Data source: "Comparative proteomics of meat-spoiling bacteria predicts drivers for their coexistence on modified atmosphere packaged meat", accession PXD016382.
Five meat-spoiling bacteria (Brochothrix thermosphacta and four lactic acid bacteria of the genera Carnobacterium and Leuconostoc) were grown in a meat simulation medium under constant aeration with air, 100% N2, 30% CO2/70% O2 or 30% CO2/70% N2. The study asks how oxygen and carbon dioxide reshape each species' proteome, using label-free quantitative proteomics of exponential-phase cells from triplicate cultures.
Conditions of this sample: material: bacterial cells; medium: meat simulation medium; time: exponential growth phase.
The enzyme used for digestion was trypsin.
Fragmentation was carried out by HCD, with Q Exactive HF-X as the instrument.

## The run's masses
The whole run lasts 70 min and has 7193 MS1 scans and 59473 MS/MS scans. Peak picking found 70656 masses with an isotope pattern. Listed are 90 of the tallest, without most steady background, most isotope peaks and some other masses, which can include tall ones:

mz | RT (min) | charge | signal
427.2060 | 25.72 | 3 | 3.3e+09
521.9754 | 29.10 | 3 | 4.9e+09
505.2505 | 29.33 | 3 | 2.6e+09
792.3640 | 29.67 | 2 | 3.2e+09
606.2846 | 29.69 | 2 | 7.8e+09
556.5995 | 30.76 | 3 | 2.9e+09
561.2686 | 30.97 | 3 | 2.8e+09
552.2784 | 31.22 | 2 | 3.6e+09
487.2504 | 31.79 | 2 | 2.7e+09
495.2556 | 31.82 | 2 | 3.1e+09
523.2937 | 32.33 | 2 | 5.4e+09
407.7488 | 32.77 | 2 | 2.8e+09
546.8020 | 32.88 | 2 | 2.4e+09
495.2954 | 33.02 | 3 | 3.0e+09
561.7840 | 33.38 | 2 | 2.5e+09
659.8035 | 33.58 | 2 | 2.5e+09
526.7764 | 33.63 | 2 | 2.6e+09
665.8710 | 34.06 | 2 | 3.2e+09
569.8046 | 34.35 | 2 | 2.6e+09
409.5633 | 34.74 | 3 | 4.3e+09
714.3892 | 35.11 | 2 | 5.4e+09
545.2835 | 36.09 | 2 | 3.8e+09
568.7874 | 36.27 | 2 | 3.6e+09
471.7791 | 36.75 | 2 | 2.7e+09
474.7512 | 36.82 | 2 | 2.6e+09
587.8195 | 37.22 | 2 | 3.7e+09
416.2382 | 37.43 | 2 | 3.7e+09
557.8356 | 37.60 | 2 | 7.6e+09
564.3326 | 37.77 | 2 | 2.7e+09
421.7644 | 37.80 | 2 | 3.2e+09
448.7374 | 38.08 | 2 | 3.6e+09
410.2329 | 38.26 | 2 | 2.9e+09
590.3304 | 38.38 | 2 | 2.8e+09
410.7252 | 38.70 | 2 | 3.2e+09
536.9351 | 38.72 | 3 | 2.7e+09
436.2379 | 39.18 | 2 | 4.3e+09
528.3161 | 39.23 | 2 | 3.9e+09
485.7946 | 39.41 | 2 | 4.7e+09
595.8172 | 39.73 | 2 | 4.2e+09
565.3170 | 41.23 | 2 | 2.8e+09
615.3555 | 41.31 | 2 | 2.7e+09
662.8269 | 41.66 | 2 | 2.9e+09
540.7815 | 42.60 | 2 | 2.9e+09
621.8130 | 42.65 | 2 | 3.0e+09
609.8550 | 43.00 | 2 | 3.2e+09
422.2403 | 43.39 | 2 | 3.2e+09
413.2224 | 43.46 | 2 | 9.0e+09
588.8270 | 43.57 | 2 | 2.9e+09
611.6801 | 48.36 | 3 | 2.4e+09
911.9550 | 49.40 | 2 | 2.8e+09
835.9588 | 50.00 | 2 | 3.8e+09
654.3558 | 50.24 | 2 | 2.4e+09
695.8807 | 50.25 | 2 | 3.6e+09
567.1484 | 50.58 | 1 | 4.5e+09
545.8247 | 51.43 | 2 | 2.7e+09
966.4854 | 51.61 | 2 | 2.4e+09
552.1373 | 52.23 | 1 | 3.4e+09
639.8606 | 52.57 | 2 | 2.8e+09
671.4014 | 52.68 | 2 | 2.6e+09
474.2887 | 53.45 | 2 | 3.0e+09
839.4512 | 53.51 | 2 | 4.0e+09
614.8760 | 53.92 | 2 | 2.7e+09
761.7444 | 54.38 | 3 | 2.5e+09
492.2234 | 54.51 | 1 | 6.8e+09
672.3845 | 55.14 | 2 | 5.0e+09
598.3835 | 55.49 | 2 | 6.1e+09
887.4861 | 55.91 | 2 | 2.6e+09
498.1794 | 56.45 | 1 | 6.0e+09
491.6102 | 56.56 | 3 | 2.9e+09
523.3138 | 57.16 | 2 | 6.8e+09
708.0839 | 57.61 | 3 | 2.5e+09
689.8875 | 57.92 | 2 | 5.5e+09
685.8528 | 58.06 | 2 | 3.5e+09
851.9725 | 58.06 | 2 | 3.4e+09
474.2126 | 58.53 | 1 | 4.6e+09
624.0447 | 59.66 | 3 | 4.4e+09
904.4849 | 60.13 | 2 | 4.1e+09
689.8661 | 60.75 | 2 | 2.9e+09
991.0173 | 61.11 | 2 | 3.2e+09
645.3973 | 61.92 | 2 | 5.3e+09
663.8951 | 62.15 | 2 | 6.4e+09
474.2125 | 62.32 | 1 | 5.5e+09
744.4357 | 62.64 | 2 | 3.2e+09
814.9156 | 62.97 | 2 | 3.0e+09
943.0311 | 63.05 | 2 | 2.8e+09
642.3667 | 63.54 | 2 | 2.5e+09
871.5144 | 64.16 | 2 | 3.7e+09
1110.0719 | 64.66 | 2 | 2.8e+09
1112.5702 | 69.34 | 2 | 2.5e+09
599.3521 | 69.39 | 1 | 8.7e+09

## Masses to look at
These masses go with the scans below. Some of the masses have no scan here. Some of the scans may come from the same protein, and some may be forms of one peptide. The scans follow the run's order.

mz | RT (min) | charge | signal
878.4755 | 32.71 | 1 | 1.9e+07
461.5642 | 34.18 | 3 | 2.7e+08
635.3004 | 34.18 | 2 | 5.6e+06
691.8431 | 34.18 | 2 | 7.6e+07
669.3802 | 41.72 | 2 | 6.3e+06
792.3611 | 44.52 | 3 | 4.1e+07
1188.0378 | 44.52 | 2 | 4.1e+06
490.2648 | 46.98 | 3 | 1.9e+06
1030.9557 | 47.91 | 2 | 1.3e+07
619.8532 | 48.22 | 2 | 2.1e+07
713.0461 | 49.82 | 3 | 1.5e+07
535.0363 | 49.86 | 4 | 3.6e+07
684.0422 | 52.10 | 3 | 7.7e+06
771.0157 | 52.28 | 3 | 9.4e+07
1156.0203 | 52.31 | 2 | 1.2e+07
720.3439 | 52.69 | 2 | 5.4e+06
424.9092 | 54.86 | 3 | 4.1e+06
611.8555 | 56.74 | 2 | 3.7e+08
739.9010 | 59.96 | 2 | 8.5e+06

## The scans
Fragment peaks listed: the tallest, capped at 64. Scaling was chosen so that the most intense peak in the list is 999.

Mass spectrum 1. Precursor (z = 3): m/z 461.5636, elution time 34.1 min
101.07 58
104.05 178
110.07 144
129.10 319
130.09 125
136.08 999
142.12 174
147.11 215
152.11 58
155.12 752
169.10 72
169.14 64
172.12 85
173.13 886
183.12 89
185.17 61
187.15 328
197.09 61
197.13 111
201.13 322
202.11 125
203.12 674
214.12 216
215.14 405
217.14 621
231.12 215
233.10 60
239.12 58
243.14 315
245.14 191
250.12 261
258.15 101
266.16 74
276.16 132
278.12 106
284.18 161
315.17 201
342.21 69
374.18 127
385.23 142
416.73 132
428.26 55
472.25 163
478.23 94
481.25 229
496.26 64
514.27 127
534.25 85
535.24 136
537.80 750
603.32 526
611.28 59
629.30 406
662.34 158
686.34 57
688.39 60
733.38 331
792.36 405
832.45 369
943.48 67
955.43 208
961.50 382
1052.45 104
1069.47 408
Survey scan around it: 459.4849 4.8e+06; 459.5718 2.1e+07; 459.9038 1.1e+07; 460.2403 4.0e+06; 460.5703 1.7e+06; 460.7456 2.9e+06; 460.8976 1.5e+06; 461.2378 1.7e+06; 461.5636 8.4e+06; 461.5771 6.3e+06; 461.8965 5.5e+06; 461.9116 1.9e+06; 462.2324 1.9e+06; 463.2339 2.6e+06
Peak assignments: 110.07 immonium H; 129.10 y1-H2O+; 130.09 y1-NH3+; 136.08 immonium Y; 147.11 y1+; 187.15 a2+; 197.13 b2-H2O+; 215.14 b2+; 266.16 y2-H2O+; 284.18 y2+; 315.17 TVN internal; 385.23 y3+; 428.26 b4+; 496.26 y4-H2O+; 514.27 y4+; 535.24 y8++; 611.28 y5-H2O+; 629.30 y5+; 792.36 y6+; 955.43 y7+; 1052.45 y8-NH3+; 1069.47 y8+
Suggested sequence: ITVNYYDETHK
Confidence in the match: near certain
Competing matches: none in contention
Protein: Phosphoesterase (CKN69_12920, A0A2R8A1R2)

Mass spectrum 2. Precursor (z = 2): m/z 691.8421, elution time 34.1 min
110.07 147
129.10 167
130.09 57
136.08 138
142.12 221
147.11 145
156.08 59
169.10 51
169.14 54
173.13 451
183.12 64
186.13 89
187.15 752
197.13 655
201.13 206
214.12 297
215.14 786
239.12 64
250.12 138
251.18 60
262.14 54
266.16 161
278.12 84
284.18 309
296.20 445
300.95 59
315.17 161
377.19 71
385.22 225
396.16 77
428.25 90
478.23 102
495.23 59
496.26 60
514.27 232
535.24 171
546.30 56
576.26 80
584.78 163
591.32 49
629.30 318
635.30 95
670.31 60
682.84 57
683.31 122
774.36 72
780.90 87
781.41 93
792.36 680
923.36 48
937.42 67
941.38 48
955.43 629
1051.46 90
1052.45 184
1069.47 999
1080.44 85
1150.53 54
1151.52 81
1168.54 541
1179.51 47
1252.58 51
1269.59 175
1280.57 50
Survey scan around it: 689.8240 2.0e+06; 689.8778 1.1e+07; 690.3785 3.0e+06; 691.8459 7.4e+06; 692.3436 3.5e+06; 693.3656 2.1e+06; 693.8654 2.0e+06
Same neutral mass as scan 1, in a different charge state and at about the same time. Recurring here: scan 1's y2+, y3+, y4+, y5+, y6+, y7+, y8+ and y8++.
Peak assignments: 110.07 immonium H; 129.10 y1-H2O+; 130.09 y1-NH3+; 136.08 immonium Y; 147.11 y1+; 173.13 TV-CO internal; 183.12 TV-H2O internal; 186.13 VN-CO internal; 187.15 a2+; 197.13 b2-H2O+; 201.13 TV internal; 214.12 VN internal; 215.14 b2+; 239.12 TH internal; 250.12 NY-CO internal; 266.16 y2-H2O+; 278.12 NY internal; 284.18 y2+; 296.20 b3-H2O+; 315.17 TVN internal; 377.19 VNY internal; 385.22 y3+; 428.25 b4+; 496.26 y4-H2O+; 514.27 y4+; 535.24 y8++; 576.26 y9-NH3++; 584.78 y9++; 591.32 b5+; 629.30 y5+; 635.30 y10++; 682.84 precursor-H2O++; 774.36 y6-H2O+; 792.36 y6+; 937.42 y7-H2O+; 955.43 y7+; 1051.46 y8-H2O+; 1052.45 y8-NH3+; 1069.47 y8+; 1150.53 y9-H2O+; 1151.52 y9-NH3+; 1168.54 y9+; 1269.59 y10+
Suggested sequence: ITVNYYDETHK
Confidence in the match: near certain
Competing matches: none in contention
Protein: Phosphoesterase (CKN69_12920, A0A2R8A1R2)

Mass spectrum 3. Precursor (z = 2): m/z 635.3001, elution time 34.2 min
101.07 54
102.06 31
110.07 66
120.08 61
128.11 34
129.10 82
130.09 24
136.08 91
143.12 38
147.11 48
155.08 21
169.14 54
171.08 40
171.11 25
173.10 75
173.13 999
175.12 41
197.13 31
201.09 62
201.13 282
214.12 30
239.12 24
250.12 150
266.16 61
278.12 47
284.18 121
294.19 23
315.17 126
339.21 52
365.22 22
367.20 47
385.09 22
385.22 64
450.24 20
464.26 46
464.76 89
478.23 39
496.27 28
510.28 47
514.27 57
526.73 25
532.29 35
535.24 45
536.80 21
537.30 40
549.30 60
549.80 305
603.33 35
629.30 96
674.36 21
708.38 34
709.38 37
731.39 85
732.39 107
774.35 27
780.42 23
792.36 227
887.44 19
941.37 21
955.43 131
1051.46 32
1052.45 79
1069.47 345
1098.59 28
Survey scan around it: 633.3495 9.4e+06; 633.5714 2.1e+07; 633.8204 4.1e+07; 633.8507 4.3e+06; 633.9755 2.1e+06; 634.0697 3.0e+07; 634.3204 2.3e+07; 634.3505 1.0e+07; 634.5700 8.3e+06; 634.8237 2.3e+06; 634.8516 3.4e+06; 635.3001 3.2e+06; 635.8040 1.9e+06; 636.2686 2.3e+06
Compared with scan 1, this peptide measures about 113.08 Da lighter. The two peak together, so the shorter may have broken off the longer in the ion source. Shared peaks include scan 1's y2+, y3+, y4+, y5+, y6+, y7+, y8+ and y8++. Moved by the same mass: that scan's b4+ to 315.17 (b3+ here).
Peak assignments: 102.06 immonium E; 110.07 immonium H; 129.10 y1-H2O+; 130.09 y1-NH3+; 136.08 immonium Y; 147.11 y1+; 173.13 a2+; 201.13 b2+; 214.12 VN internal; 239.12 TH internal; 250.12 NY-CO internal; 266.16 y2-H2O+; 278.12 NY internal; 284.18 y2+; 315.17 b3+; 385.22 y3+; 514.27 y4+; 526.73 y8-NH3++; 535.24 y8++; 629.30 y5+; 774.35 y6-H2O+; 792.36 y6+; 955.43 y7+; 1051.46 y8-H2O+; 1052.45 y8-NH3+; 1069.47 y8+
Suggested sequence: TVNYYDETHK
Confidence in the match: near certain
Competing matches: none in contention
Protein: Phosphoesterase (CKN69_12920, A0A2R8A1R2)

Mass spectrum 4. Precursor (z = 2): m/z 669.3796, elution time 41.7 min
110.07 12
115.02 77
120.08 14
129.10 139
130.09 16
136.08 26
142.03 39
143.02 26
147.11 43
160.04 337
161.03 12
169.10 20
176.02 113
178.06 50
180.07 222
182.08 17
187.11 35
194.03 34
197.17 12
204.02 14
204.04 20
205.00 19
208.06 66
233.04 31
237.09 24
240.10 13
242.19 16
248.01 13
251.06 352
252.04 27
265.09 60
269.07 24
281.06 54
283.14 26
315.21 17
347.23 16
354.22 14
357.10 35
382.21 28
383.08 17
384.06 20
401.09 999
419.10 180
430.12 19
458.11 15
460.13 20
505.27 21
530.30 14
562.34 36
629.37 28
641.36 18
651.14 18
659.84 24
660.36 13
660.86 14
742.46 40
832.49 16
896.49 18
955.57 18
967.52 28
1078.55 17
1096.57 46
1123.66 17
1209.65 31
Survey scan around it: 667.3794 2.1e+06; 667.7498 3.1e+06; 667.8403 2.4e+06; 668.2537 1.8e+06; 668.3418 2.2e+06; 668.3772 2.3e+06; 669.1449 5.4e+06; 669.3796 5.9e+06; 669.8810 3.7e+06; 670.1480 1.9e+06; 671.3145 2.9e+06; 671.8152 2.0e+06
Peak assignments: 129.10 y1-H2O+; 130.09 y1-NH3+; 147.11 y1+; 187.11 a2+; 315.21 y3+; 530.30 y6+; 562.34 y12++; 629.37 y7+; 742.46 y8+; 955.57 y10+; 1123.66 y12+
Suggested sequence: DVPANVIVAGSPAK
Confidence in the match: very likely
Competing matches: none in contention
Protein: Sugar O-acetyltransferase (MX635_10240, A0AAW8RF91)

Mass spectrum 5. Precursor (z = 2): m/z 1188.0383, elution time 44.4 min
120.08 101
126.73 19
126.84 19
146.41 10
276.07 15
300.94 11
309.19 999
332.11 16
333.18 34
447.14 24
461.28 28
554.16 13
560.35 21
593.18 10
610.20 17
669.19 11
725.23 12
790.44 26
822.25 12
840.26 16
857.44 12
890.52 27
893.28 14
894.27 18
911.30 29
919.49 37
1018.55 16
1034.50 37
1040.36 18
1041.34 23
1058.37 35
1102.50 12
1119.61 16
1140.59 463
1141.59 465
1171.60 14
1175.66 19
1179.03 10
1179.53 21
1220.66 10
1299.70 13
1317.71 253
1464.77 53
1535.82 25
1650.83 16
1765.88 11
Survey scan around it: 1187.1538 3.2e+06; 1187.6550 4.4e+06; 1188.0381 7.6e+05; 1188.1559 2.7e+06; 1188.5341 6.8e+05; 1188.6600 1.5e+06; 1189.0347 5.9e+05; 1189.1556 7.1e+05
Peak assignments: 120.08 immonium F; 332.11 b3+; 333.18 y3+; 447.14 b4+; 461.28 y4+; 554.16 C[Carbamidomethyl]DYD internal; 560.35 y5+; 593.18 b5-NH3+; 610.20 b5+; 725.23 b6+; 790.44 y7+; 822.25 b7-H2O+; 840.26 b7+; 893.28 b8-H2O+; 894.27 b8-NH3+; 911.30 b8+; 919.49 y8+; 1018.55 y9+; 1040.36 b9-H2O+; 1041.34 b9-NH3+; 1058.37 b9+; 1102.50 y19++; 1119.61 y10+; 1179.03 precursor-H2O++; 1179.53 precursor-NH3++; 1220.66 y11+; 1299.70 y12-H2O+; 1317.71 y12+; 1464.77 y13+; 1535.82 y14+; 1650.83 y15+; 1765.88 y16+
Suggested sequence: GNC[Carbamidomethyl]DYDDAFPTTVETEVKGEK
Confidence in the match: near certain
Competing matches: none in contention
Protein: Phosphoesterase (CKN69_12920, A0A2R8A1R2)

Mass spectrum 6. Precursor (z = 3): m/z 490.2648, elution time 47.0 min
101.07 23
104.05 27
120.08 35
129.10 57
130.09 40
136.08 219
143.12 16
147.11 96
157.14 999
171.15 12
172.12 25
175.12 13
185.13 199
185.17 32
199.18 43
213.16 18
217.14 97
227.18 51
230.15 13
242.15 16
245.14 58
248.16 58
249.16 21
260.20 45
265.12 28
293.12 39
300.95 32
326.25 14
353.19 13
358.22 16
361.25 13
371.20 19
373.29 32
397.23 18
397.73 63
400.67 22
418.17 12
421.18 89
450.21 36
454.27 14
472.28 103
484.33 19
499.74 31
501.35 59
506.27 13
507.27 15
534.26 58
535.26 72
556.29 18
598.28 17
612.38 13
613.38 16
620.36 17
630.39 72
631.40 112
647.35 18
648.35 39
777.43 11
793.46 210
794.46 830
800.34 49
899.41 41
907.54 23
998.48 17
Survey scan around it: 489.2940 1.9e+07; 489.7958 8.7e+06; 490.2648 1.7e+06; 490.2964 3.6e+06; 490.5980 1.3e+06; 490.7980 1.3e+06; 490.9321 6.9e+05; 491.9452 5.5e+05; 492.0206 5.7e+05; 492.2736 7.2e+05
Peak assignments: 104.05 immonium M; 175.12 y1+; 217.14 a2+; 245.14 b2+; 358.22 b3+; 400.67 y7++; 450.21 y8++; 499.74 y9++; 556.29 y10++; 598.28 y5+; 800.34 y7+; 899.41 y8+; 998.48 y9+
Suggested sequence: MLILVVSDNHGDR
Confidence in the match: very likely
Competing matches: none in contention
Protein: Phosphoesterase (CKN69_12920, A0A2R8A1R2)

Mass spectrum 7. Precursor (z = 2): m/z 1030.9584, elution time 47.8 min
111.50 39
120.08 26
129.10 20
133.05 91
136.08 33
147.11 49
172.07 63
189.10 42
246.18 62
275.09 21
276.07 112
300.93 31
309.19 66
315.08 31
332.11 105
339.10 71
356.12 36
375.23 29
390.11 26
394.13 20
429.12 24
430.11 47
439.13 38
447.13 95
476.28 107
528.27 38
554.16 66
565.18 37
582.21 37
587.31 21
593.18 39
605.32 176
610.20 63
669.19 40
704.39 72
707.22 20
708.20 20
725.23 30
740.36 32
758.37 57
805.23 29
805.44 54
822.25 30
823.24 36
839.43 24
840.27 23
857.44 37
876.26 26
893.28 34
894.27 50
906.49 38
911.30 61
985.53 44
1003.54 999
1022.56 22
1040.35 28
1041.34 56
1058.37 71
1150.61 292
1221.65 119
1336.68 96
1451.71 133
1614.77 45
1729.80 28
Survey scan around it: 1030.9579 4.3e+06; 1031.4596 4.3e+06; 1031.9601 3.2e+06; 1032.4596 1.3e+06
Against scan 5, the neutral mass is about 314.16 Da lighter. Recurring here: that scan's b3+, b4+, b5+, b6+, b7+, b8+ and b9+. Shifted by that mass: scan 5's y4+ to 147.11 (y1+ here), y5+ to 246.18 (y2+ here), y7+ to 476.28 (y4+ here), y8+ to 605.32 (y5+ here), y9+ to 704.39 (y6+ here).
Peak assignments: 120.08 immonium F; 129.10 y1-H2O+; 133.05 immonium C(cam); 136.08 immonium Y; 147.11 y1+; 172.07 b2+; 246.18 y2+; 275.09 NC[Carbamidomethyl] internal; 276.07 C[Carbamidomethyl]D internal; 315.08 b3-NH3+; 332.11 b3+; 375.23 y3+; 390.11 NC[Carbamidomethyl]D internal; 394.13 DYD internal; 429.12 b4-H2O+; 430.11 b4-NH3+; 439.13 C[Carbamidomethyl]DY internal; 447.13 b4+; 476.28 y4+; 528.27 PTTVE internal; 554.16 C[Carbamidomethyl]DYD internal; 582.21 a5+; 587.31 y5-H2O+; 593.18 b5-NH3+; 605.32 y5+; 610.20 b5+; 704.39 y6+; 707.22 b6-H2O+; 708.20 b6-NH3+; 725.23 b6+; 805.44 y7+; 822.25 b7-H2O+; 823.24 b7-NH3+; 840.27 b7+; 893.28 b8-H2O+; 894.27 b8-NH3+; 906.49 y8+; 911.30 b8+; 985.53 y9-H2O+; 1003.54 y9+; 1040.35 b9-H2O+; 1041.34 b9-NH3+; 1058.37 b9+; 1150.61 y10+; 1221.65 y11+; 1336.68 y12+; 1451.71 y13+; 1614.77 y14+; 1729.80 y15+
Suggested sequence: GNC[Carbamidomethyl]DYDDAFPTTVETEVK
Confidence in the match: near certain
Competing matches: none in contention
Protein: Phosphoesterase (CKN69_12920, A0A2R8A1R2)

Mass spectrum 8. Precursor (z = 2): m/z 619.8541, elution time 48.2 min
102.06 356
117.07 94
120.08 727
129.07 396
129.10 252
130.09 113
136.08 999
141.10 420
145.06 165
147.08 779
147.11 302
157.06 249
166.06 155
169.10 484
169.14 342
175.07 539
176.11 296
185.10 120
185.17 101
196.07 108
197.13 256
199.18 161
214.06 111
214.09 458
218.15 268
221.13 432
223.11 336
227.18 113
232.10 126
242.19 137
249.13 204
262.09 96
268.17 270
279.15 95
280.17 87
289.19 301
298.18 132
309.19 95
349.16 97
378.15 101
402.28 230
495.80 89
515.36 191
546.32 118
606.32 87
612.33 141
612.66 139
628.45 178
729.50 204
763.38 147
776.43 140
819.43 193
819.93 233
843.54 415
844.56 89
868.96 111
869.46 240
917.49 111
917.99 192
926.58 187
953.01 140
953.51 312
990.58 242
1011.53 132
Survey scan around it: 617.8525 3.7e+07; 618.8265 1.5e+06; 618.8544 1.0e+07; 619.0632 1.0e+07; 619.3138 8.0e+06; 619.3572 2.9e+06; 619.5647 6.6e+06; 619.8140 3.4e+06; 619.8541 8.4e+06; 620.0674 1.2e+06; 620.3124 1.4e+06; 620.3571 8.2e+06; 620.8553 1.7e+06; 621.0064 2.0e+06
Peak assignments: 120.08 immonium F; 129.10 y1-H2O+; 130.09 y1-NH3+; 147.11 y1+; 218.15 y2+; 221.13 a2+; 249.13 b2+; 289.19 y3+; 378.15 b3-H2O+; 402.28 y4+; 495.80 y9++; 515.36 y5+; 546.32 y10++; 628.45 y6+; 729.50 y7+; 819.43 b7-H2O+; 843.54 y8+; 926.58 y9-CH4SO+; 990.58 y9+
Suggested sequence: FTM[Oxidation]NTLLLAAK
Confidence in the match: near certain
Competing matches: none in contention
Protein: Phosphoesterase (CKN69_12920, A0A2R8A1R2)

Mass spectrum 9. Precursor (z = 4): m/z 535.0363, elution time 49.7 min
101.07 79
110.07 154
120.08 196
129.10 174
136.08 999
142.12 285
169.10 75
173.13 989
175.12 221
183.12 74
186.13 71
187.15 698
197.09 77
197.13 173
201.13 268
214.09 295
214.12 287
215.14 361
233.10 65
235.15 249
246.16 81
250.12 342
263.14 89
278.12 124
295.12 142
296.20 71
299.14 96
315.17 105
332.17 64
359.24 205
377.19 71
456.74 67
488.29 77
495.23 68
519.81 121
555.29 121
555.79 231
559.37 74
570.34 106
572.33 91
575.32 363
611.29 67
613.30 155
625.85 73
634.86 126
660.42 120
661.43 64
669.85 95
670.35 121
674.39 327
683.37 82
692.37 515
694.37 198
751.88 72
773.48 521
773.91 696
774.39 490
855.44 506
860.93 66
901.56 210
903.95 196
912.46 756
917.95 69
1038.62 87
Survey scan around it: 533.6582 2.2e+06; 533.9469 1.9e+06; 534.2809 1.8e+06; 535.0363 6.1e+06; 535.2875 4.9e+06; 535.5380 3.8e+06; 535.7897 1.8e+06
Compared with scan 2, this peptide measures about 754.45 Da heavier. Shared peaks include that scan's b2+. Moved by the same mass, divided by the ion's charge: that scan's y1+ to 901.56 (y8+ here), y2+ to 1038.62 (y9+ here), y8++ to 912.46 (y15++ here).
Peak assignments: 110.07 immonium H; 136.08 immonium Y; 173.13 TV-CO internal; 175.12 y1+; 183.12 TV-H2O internal; 186.13 VN-CO internal; 187.15 a2+; 197.13 b2-H2O+; 201.13 TV internal; 214.12 VN internal; 215.14 b2+; 246.16 y2+; 250.12 NY-CO internal; 278.12 NY internal; 296.20 b3-H2O+; 315.17 TVN internal; 359.24 y3+; 377.19 VNY internal; 488.29 y4+; 519.81 y9++; 570.34 y10++; 575.32 y5+; 625.85 y11-H2O++; 634.86 y11++; 674.39 y6+; 683.37 y12-H2O++; 692.37 y12++; 773.91 y13++; 855.44 y14++; 901.56 y8+; 903.95 y15-NH3++; 912.46 y15++; 1038.62 y9+
Suggested sequence: ITVNYYDETHKVVSELAR
Confidence in the match: near certain
Competing matches: none in contention
Protein: Phosphoesterase (CKN69_12920, A0A2R8A1R2)

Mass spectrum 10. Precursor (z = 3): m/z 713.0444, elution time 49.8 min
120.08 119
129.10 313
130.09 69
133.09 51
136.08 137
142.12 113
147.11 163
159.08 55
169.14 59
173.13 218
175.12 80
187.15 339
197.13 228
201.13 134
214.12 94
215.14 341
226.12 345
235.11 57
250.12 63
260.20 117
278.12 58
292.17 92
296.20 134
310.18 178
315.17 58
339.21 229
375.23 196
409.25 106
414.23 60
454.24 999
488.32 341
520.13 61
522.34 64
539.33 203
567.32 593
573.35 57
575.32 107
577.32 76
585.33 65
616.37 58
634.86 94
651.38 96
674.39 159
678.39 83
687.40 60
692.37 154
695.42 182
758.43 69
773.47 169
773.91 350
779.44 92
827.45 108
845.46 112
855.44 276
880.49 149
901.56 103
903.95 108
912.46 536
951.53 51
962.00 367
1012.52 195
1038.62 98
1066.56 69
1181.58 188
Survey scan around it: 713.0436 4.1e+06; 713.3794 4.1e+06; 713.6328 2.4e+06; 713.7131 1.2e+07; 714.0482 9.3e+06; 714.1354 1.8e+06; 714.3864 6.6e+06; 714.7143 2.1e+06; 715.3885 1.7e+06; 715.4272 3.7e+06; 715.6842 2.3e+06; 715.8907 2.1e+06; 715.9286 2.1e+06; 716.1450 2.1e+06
Same neutral mass as scan 9, at another charge and at about the same time. Shared peaks include that scan's y6+, y8+, y9+, y11++, y12++, y13++, y14++ and y15++.
Peak assignments: 136.08 immonium Y; 175.12 y1+; 187.15 a2+; 197.13 b2-H2O+; 215.14 b2+; 296.20 b3-H2O+; 315.17 TVN internal; 575.32 y5+; 634.86 y11++; 674.39 y6+; 692.37 y12++; 773.47 y7+; 773.91 y13++; 855.44 y14++; 901.56 y8+; 903.95 y15-NH3++; 912.46 y15++; 962.00 y16++; 1012.52 y17++; 1038.62 y9+
Suggested sequence: ITVNYYDETHKVVSELAR
Confidence in the match: near certain
Competing matches: none in contention
Protein: Phosphoesterase (CKN69_12920, A0A2R8A1R2)
Apparently also in the isolation window: KYPALNASIDDATQEIVYK/3 at m/z 713.71, with 147.11 y1+; 292.17 b2+; 310.18 y2+; 409.25 y3+; 522.34 y4+; 651.38 y5+; 687.40 b6+; 758.43 b7+; 779.44 y6+; 845.46 b8+; 880.49 y7+; 951.53 y8+; 1066.56 y9+; 1181.58 y10+

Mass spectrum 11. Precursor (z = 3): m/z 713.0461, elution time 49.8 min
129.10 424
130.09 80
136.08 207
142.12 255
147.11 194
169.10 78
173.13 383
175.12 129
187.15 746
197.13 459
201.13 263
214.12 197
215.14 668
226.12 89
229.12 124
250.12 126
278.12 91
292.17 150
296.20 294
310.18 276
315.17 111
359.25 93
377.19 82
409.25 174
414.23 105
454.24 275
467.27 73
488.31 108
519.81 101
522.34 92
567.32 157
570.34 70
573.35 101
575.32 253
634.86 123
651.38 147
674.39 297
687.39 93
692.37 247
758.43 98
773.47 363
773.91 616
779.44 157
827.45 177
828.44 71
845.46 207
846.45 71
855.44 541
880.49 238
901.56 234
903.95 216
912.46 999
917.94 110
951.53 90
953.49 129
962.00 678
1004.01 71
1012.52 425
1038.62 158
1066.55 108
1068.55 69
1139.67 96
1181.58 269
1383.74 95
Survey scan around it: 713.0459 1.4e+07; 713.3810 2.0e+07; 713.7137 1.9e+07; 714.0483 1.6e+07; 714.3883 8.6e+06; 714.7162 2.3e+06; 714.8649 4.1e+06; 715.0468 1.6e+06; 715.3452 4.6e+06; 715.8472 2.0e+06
The same neutral mass as scan 9, at another charge and at about the same time. Recurring here: scan 9's y9+, y9++, y10++, y11++, y12++, y13++, y14++ and y15++.
Peak assignments: 136.08 immonium Y; 173.13 TV-CO internal; 175.12 y1+; 187.15 a2+; 197.13 b2-H2O+; 201.13 TV internal; 214.12 VN internal; 215.14 b2+; 250.12 NY-CO internal; 278.12 NY internal; 296.20 b3-H2O+; 315.17 TVN internal; 359.25 y3+; 377.19 VNY internal; 519.81 y9++; 570.34 y10++; 575.32 y5+; 634.86 y11++; 674.39 y6+; 692.37 y12++; 773.47 y7+; 773.91 y13++; 855.44 y14++; 901.56 y8+; 903.95 y15-NH3++; 912.46 y15++; 953.49 y16-NH3++; 962.00 y16++; 1004.01 y17-NH3++; 1012.52 y17++; 1038.62 y9+; 1139.67 y10+; 1383.74 y12+
Suggested sequence: ITVNYYDETHKVVSELAR
Confidence in the match: near certain
Competing matches: none in contention
Protein: Phosphoesterase (CKN69_12920, A0A2R8A1R2)
Apparently also in the isolation window: KYPALNASIDDATQEIVYK/3 at m/z 713.71, with 147.11 y1+; 292.17 b2+; 310.18 y2+; 409.25 y3+; 522.34 y4+; 573.35 b5+; 651.38 y5+; 687.39 b6+; 758.43 b7+; 779.44 y6+; 845.46 b8+; 880.49 y7+; 1066.55 y9+; 1181.58 y10+

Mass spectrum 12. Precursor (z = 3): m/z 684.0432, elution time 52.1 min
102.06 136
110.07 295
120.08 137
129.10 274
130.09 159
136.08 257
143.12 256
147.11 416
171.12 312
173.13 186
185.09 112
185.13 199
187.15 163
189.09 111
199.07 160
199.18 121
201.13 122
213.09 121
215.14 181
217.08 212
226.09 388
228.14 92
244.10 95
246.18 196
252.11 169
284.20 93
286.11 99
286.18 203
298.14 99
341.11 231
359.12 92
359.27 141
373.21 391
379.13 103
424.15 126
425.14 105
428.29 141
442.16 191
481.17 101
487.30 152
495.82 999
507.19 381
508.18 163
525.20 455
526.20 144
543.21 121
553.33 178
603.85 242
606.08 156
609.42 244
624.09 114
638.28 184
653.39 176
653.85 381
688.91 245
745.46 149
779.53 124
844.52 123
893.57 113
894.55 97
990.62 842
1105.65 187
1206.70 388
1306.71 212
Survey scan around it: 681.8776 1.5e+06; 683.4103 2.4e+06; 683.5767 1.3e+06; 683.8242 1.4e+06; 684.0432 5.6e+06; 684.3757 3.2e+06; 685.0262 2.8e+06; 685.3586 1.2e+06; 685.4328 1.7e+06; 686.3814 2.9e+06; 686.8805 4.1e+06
Peak assignments: 102.06 a1+; 110.07 immonium H; 129.10 y1-H2O+; 130.09 y1-NH3+; 143.12 AV-CO internal; 147.11 y1+; 171.12 AV internal; 173.13 VT-CO internal; 185.09 DP-CO internal; 185.13 LA internal; 187.15 TL-CO internal; 189.09 DT-CO internal; 199.07 DT-H2O internal; 201.13 VT internal; 213.09 DP internal; 215.14 TL internal; 217.08 DT internal; 226.09 b2-H2O+; 244.10 b2+; 246.18 y2+; 284.20 LAV internal; 286.18 TLA internal; 341.11 b3-H2O+; 359.12 b3+; 359.27 y3+; 442.16 b4-H2O+; 487.30 y9-NH3++; 495.82 y9++; 543.21 b5-H2O+; 553.33 y10++; 603.85 y11++; 609.42 y5+; 653.39 y12++; 688.91 y13++; 779.53 y7+; 893.57 y8+; 990.62 y9+; 1105.65 y10+; 1206.70 y11+
Suggested sequence: ENDTTLAVTDPNGIHLLVK
Confidence in the match: near certain
Competing matches: none in contention
Protein: Glyoxalase (CKN69_01230, A0A7Z8D343)

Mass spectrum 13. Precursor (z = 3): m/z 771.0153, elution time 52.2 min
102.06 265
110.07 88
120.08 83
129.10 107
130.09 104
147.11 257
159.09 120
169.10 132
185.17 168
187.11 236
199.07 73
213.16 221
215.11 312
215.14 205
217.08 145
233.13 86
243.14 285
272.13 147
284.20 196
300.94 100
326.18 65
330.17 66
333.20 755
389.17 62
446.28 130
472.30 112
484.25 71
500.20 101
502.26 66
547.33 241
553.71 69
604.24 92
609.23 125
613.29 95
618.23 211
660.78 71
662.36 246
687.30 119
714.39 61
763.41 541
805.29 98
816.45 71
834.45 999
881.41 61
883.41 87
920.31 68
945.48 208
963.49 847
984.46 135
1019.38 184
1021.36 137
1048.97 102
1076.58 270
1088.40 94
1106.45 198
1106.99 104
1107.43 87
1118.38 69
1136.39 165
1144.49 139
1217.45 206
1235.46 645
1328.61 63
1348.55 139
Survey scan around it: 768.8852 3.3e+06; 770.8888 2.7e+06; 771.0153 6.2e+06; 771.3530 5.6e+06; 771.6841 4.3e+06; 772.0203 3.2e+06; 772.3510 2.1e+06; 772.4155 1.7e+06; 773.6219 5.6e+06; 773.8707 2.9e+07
Peak assignments: 102.06 immonium E; 110.07 immonium H; 120.08 immonium F; 129.10 y1-H2O+; 130.09 y1-NH3+; 147.11 y1+; 159.09 immonium W; 187.11 a2+; 199.07 SE-H2O internal; 215.11 b2+; 215.14 TI internal; 217.08 SE internal; 243.14 EL internal; 272.13 b3+; 330.17 SEL internal; 333.20 y2+; 389.17 ATDT internal; 446.28 y3+; 547.33 y4+; 553.71 b10++; 609.23 b11-H2O++; 618.23 b11++; 662.36 y5+; 687.30 b6+; 763.41 y6+; 834.45 y7+; 881.41 y15++; 945.48 y8-H2O+; 963.49 y8+; 1019.38 b9+; 1048.97 y18++; 1076.58 y9+; 1088.40 b10-H2O+; 1217.45 b11-H2O+; 1235.46 b11+; 1348.55 b12+
Suggested sequence: VDGMFHC[Carbamidomethyl]GDSELEATDTIWK
Confidence in the match: near certain
Competing matches: none in contention
Protein: Phosphoesterase (CKN69_12920, A0A2R8A1R2)

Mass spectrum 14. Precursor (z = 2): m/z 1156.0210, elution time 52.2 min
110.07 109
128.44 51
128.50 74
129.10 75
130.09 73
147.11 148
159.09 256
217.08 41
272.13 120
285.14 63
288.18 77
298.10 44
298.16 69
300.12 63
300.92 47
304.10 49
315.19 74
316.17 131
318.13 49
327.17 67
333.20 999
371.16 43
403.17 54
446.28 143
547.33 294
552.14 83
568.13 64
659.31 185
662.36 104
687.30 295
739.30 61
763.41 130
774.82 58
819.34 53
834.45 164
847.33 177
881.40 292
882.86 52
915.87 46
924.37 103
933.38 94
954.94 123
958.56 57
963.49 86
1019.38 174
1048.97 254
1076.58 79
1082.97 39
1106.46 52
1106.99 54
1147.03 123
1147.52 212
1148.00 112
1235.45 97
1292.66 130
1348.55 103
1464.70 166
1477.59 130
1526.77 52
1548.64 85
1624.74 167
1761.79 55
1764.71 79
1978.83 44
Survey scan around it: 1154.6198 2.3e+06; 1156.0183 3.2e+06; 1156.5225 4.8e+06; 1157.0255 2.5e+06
Same neutral mass as scan 13, at another charge and at about the same time. The peaks in common include scan 13's y4+, y5+, y6+, y7+, y8+, y9+, y15++ and y18++.
Peak assignments: 110.07 immonium H; 129.10 y1-H2O+; 130.09 y1-NH3+; 147.11 y1+; 159.09 immonium W; 217.08 SE internal; 272.13 b3+; 285.14 FH internal; 298.10 HC[Carbamidomethyl] internal; 300.12 TDT-H2O internal; 304.10 DGM internal; 315.19 y2-H2O+; 316.17 y2-NH3+; 318.13 TDT internal; 333.20 y2+; 403.17 b4+; 446.28 y3+; 547.33 y4+; 659.31 a6+; 662.36 y5+; 687.30 b6+; 739.30 b13++; 763.41 y6+; 774.82 b14++; 819.34 a7+; 834.45 y7+; 847.33 b7+; 881.40 y15++; 882.86 b16++; 924.37 b17-H2O++; 933.38 b17++; 954.94 y16++; 963.49 y8+; 1019.38 b9+; 1048.97 y18++; 1076.58 y9+; 1082.97 b19++; 1147.52 precursor-NH3++; 1235.45 b11+; 1292.66 y11+; 1348.55 b12+; 1464.70 y13+; 1477.59 b13+; 1548.64 b14+; 1624.74 y14+; 1761.79 y15+; 1764.71 b16+; 1978.83 b18+
Suggested sequence: VDGMFHC[Carbamidomethyl]GDSELEATDTIWK
Confidence in the match: near certain
Competing matches: none in contention
Protein: Phosphoesterase (CKN69_12920, A0A2R8A1R2)

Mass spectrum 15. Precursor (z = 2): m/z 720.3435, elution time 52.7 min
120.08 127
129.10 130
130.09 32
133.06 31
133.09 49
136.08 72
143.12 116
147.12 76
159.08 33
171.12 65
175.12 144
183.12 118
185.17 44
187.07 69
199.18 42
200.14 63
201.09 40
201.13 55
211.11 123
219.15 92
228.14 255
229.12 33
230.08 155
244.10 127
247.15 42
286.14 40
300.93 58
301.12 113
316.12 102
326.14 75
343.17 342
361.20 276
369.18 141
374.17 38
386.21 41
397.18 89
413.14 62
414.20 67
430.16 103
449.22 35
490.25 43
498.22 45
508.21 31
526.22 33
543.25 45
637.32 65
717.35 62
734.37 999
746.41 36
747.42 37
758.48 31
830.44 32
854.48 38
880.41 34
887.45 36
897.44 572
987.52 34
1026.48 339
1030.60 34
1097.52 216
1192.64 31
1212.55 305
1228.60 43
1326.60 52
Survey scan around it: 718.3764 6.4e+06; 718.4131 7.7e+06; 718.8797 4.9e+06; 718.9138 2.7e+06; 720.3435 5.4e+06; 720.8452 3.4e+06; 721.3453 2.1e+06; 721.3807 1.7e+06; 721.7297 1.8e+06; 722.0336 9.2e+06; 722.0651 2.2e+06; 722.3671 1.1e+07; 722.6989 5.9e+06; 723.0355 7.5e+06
Peak assignments: 120.08 immonium F; 136.08 immonium Y; 159.08 DA-CO internal; 175.12 y1+; 187.07 DA internal; 200.14 a2+; 201.09 AE internal; 211.11 b2-NH3+; 228.14 b2+; 230.08 ND internal; 301.12 NDA internal; 316.12 DAE internal; 326.14 b3-NH3+; 343.17 b3+; 361.20 y2+; 374.17 PFE internal; 386.21 a4+; 397.18 b4-NH3+; 414.20 b4+; 430.16 NDAE internal; 449.22 y6++; 490.25 y3+; 526.22 b5-NH3+; 543.25 b5+; 637.32 y4+; 717.35 y5-NH3+; 734.37 y5+; 880.41 y6-NH3+; 897.44 y6+; 1026.48 y7+; 1097.52 y8+; 1212.55 y9+; 1326.60 y10+
Suggested sequence: LNDAEYPFEWR
Confidence in the match: near certain
Competing matches: none in contention
Protein: Glyoxalase (CKN69_01230, A0A7Z8D343)

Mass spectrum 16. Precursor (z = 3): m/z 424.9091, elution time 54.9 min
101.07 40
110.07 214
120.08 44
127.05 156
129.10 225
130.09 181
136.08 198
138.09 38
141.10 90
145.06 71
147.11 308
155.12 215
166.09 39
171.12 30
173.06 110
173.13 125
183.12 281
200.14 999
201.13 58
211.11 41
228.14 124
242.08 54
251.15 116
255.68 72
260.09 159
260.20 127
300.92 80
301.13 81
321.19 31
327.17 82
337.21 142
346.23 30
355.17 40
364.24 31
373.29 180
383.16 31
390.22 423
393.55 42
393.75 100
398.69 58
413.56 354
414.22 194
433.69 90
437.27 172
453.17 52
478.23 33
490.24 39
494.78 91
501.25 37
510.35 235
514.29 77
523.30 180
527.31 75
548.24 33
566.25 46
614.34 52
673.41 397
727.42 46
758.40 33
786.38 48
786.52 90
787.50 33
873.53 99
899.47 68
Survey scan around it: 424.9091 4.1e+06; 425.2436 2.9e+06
Peak assignments: 110.07 immonium H; 129.10 y1-H2O+; 130.09 y1-NH3+; 136.08 immonium Y; 145.06 GD-CO internal; 147.11 y1+; 171.12 LG internal; 173.06 GD internal; 173.13 SL-CO internal; 183.12 SL-H2O internal; 200.14 a2+; 201.13 SL internal; 211.11 b2-NH3+; 228.14 b2+; 242.08 GDS-H2O internal; 251.15 HL internal; 255.68 y4++; 260.09 GDS internal; 260.20 y2+; 301.13 YH internal; 337.21 y5++; 364.24 HLL internal; 373.29 y3+; 383.16 b4-NH3+; 393.75 y6++; 414.22 LYH internal; 437.27 y7++; 494.78 y8++; 501.25 SLYH internal; 510.35 y4+; 514.29 y9-H2O++; 523.30 y9++; 527.31 LYHL internal; 673.41 y5+; 873.53 y7+
Suggested sequence: NLGDSLYHLLK
Confidence in the match: near certain
Competing matches: none in contention
Protein: Glyoxalase (CKN69_01230, A0A7Z8D343)

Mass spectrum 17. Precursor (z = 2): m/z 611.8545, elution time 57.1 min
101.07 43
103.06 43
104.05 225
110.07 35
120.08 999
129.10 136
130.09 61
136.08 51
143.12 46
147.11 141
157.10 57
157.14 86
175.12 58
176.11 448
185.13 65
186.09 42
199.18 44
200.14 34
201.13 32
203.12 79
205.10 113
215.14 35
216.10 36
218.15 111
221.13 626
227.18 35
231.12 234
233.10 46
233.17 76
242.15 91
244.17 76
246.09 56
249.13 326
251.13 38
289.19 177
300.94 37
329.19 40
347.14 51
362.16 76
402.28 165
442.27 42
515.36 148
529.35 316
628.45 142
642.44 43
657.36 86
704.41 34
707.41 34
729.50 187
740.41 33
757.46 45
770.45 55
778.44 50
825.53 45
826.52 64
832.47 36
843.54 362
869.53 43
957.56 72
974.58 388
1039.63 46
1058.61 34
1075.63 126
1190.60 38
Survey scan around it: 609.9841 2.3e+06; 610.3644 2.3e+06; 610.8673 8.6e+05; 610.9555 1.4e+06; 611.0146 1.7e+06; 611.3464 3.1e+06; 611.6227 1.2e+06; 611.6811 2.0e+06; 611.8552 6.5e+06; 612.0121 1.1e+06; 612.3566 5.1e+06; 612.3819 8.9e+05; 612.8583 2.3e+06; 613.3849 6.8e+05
Compared with scan 8, the neutral mass is about 16.00 Da lighter. Shared peaks include that scan's y1+, y2+, y3+, y4+, y5+, y6+, y7+ and y8+. Moved by the same mass: scan 8's y9+ to 974.58.
Peak assignments: 104.05 immonium M; 120.08 immonium F; 129.10 y1-H2O+; 130.09 y1-NH3+; 147.11 y1+; 157.14 LA-CO internal; 185.13 LA internal; 199.18 LL-CO internal; 200.14 y2-H2O+; 201.13 y2-NH3+; 205.10 TM-CO internal; 215.14 TL internal; 216.10 NT internal; 218.15 y2+; 221.13 a2+; 227.18 LL internal; 231.12 b2-H2O+; 233.10 TM internal; 246.09 MN internal; 249.13 b2+; 289.19 y3+; 329.19 NTL internal; 347.14 TMN internal; 362.16 b3-H2O+; 402.28 y4+; 442.27 NTLL internal; 515.36 y5+; 628.45 y6+; 729.50 y7+; 825.53 y8-H2O+; 826.52 y8-NH3+; 843.54 y8+; 957.56 y9-NH3+; 974.58 y9+; 1058.61 y10-NH3+; 1075.63 y10+
Suggested sequence: FTMNTLLLAAK
Confidence in the match: near certain
Competing matches: none in contention
Protein: Phosphoesterase (CKN69_12920, A0A2R8A1R2)

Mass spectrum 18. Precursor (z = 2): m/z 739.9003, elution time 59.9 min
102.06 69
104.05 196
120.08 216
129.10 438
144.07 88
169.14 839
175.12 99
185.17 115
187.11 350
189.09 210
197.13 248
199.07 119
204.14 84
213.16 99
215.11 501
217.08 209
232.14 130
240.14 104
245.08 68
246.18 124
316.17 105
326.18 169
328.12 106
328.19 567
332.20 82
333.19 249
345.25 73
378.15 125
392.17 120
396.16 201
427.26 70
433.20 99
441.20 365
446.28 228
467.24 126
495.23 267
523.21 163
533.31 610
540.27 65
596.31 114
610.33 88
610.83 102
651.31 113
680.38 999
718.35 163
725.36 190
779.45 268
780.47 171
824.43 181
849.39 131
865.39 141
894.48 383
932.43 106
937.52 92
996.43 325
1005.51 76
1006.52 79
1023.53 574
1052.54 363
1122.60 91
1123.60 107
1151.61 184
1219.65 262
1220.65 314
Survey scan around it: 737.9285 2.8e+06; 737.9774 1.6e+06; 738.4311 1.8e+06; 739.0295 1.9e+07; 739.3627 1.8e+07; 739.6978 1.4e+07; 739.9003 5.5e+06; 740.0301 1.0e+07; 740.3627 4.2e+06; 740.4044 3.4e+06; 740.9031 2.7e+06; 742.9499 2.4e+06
Peak assignments: 102.06 immonium E; 129.10 y1-H2O+; 187.11 a2+; 204.14 y2+; 215.11 b2+; 328.19 b3+; 332.20 y3+; 427.26 b4+; 596.31 y5+; 725.36 y6+; 824.43 y7+; 937.52 y8+; 1052.54 y9+; 1151.61 y10+
Suggested sequence: DVLVDLVETYQGK
Confidence in the match: near certain
Competing matches: none in contention
Protein: Phosphoesterase (CKN69_12920, A0A2R8A1R2)

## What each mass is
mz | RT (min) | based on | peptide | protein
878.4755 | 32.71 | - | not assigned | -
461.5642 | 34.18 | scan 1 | ITVNYYDETHK | Phosphoesterase (A0A2R8A1R2)
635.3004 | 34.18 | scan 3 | TVNYYDETHK | Phosphoesterase (A0A2R8A1R2)
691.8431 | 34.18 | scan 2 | ITVNYYDETHK | Phosphoesterase (A0A2R8A1R2)
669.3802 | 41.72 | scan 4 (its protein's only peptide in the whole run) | DVPANVIVAGSPAK | Sugar O-acetyltransferase (A0AAW8RF91) (rests on one peptide)
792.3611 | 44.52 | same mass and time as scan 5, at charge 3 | GNC[Carbamidomethyl]DYDDAFPTTVETEVKGEK | Phosphoesterase (A0A2R8A1R2)
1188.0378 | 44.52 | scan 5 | GNC[Carbamidomethyl]DYDDAFPTTVETEVKGEK | Phosphoesterase (A0A2R8A1R2)
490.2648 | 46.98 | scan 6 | MLILVVSDNHGDR | Phosphoesterase (A0A2R8A1R2)
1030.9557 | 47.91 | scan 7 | GNC[Carbamidomethyl]DYDDAFPTTVETEVK | Phosphoesterase (A0A2R8A1R2)
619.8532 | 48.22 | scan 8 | FTM[Oxidation]NTLLLAAK | Phosphoesterase (A0A2R8A1R2)
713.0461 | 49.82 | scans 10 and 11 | ITVNYYDETHKVVSELAR | Phosphoesterase (A0A2R8A1R2)
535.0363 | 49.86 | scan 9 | ITVNYYDETHKVVSELAR | Phosphoesterase (A0A2R8A1R2)
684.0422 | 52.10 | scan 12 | ENDTTLAVTDPNGIHLLVK | Glyoxalase (A0A7Z8D343)
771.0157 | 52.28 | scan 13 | VDGMFHC[Carbamidomethyl]GDSELEATDTIWK | Phosphoesterase (A0A2R8A1R2)
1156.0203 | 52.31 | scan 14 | VDGMFHC[Carbamidomethyl]GDSELEATDTIWK | Phosphoesterase (A0A2R8A1R2)
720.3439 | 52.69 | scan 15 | LNDAEYPFEWR | Glyoxalase (A0A7Z8D343)
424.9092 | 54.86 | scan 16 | NLGDSLYHLLK | Glyoxalase (A0A7Z8D343)
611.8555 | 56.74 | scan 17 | FTMNTLLLAAK | Phosphoesterase (A0A2R8A1R2)
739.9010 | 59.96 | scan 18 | DVLVDLVETYQGK | Phosphoesterase (A0A2R8A1R2)

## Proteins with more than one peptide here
- Scans 1, 2, 3, 5, 6, 7, 8, 9, 10, 11, 13, 14, 17 and 18: 9 peptides of Phosphoesterase (CKN69_12920, A0A2R8A1R2). These scans cover residues 1-46, 53-73, 86-96 and 149-166 of its 170 residues.
- Scans 12, 15 and 16: 3 peptides of Glyoxalase (CKN69_01230, A0A7Z8D343). These scans cover residues 84-94 and 254-283 of its 286 residues.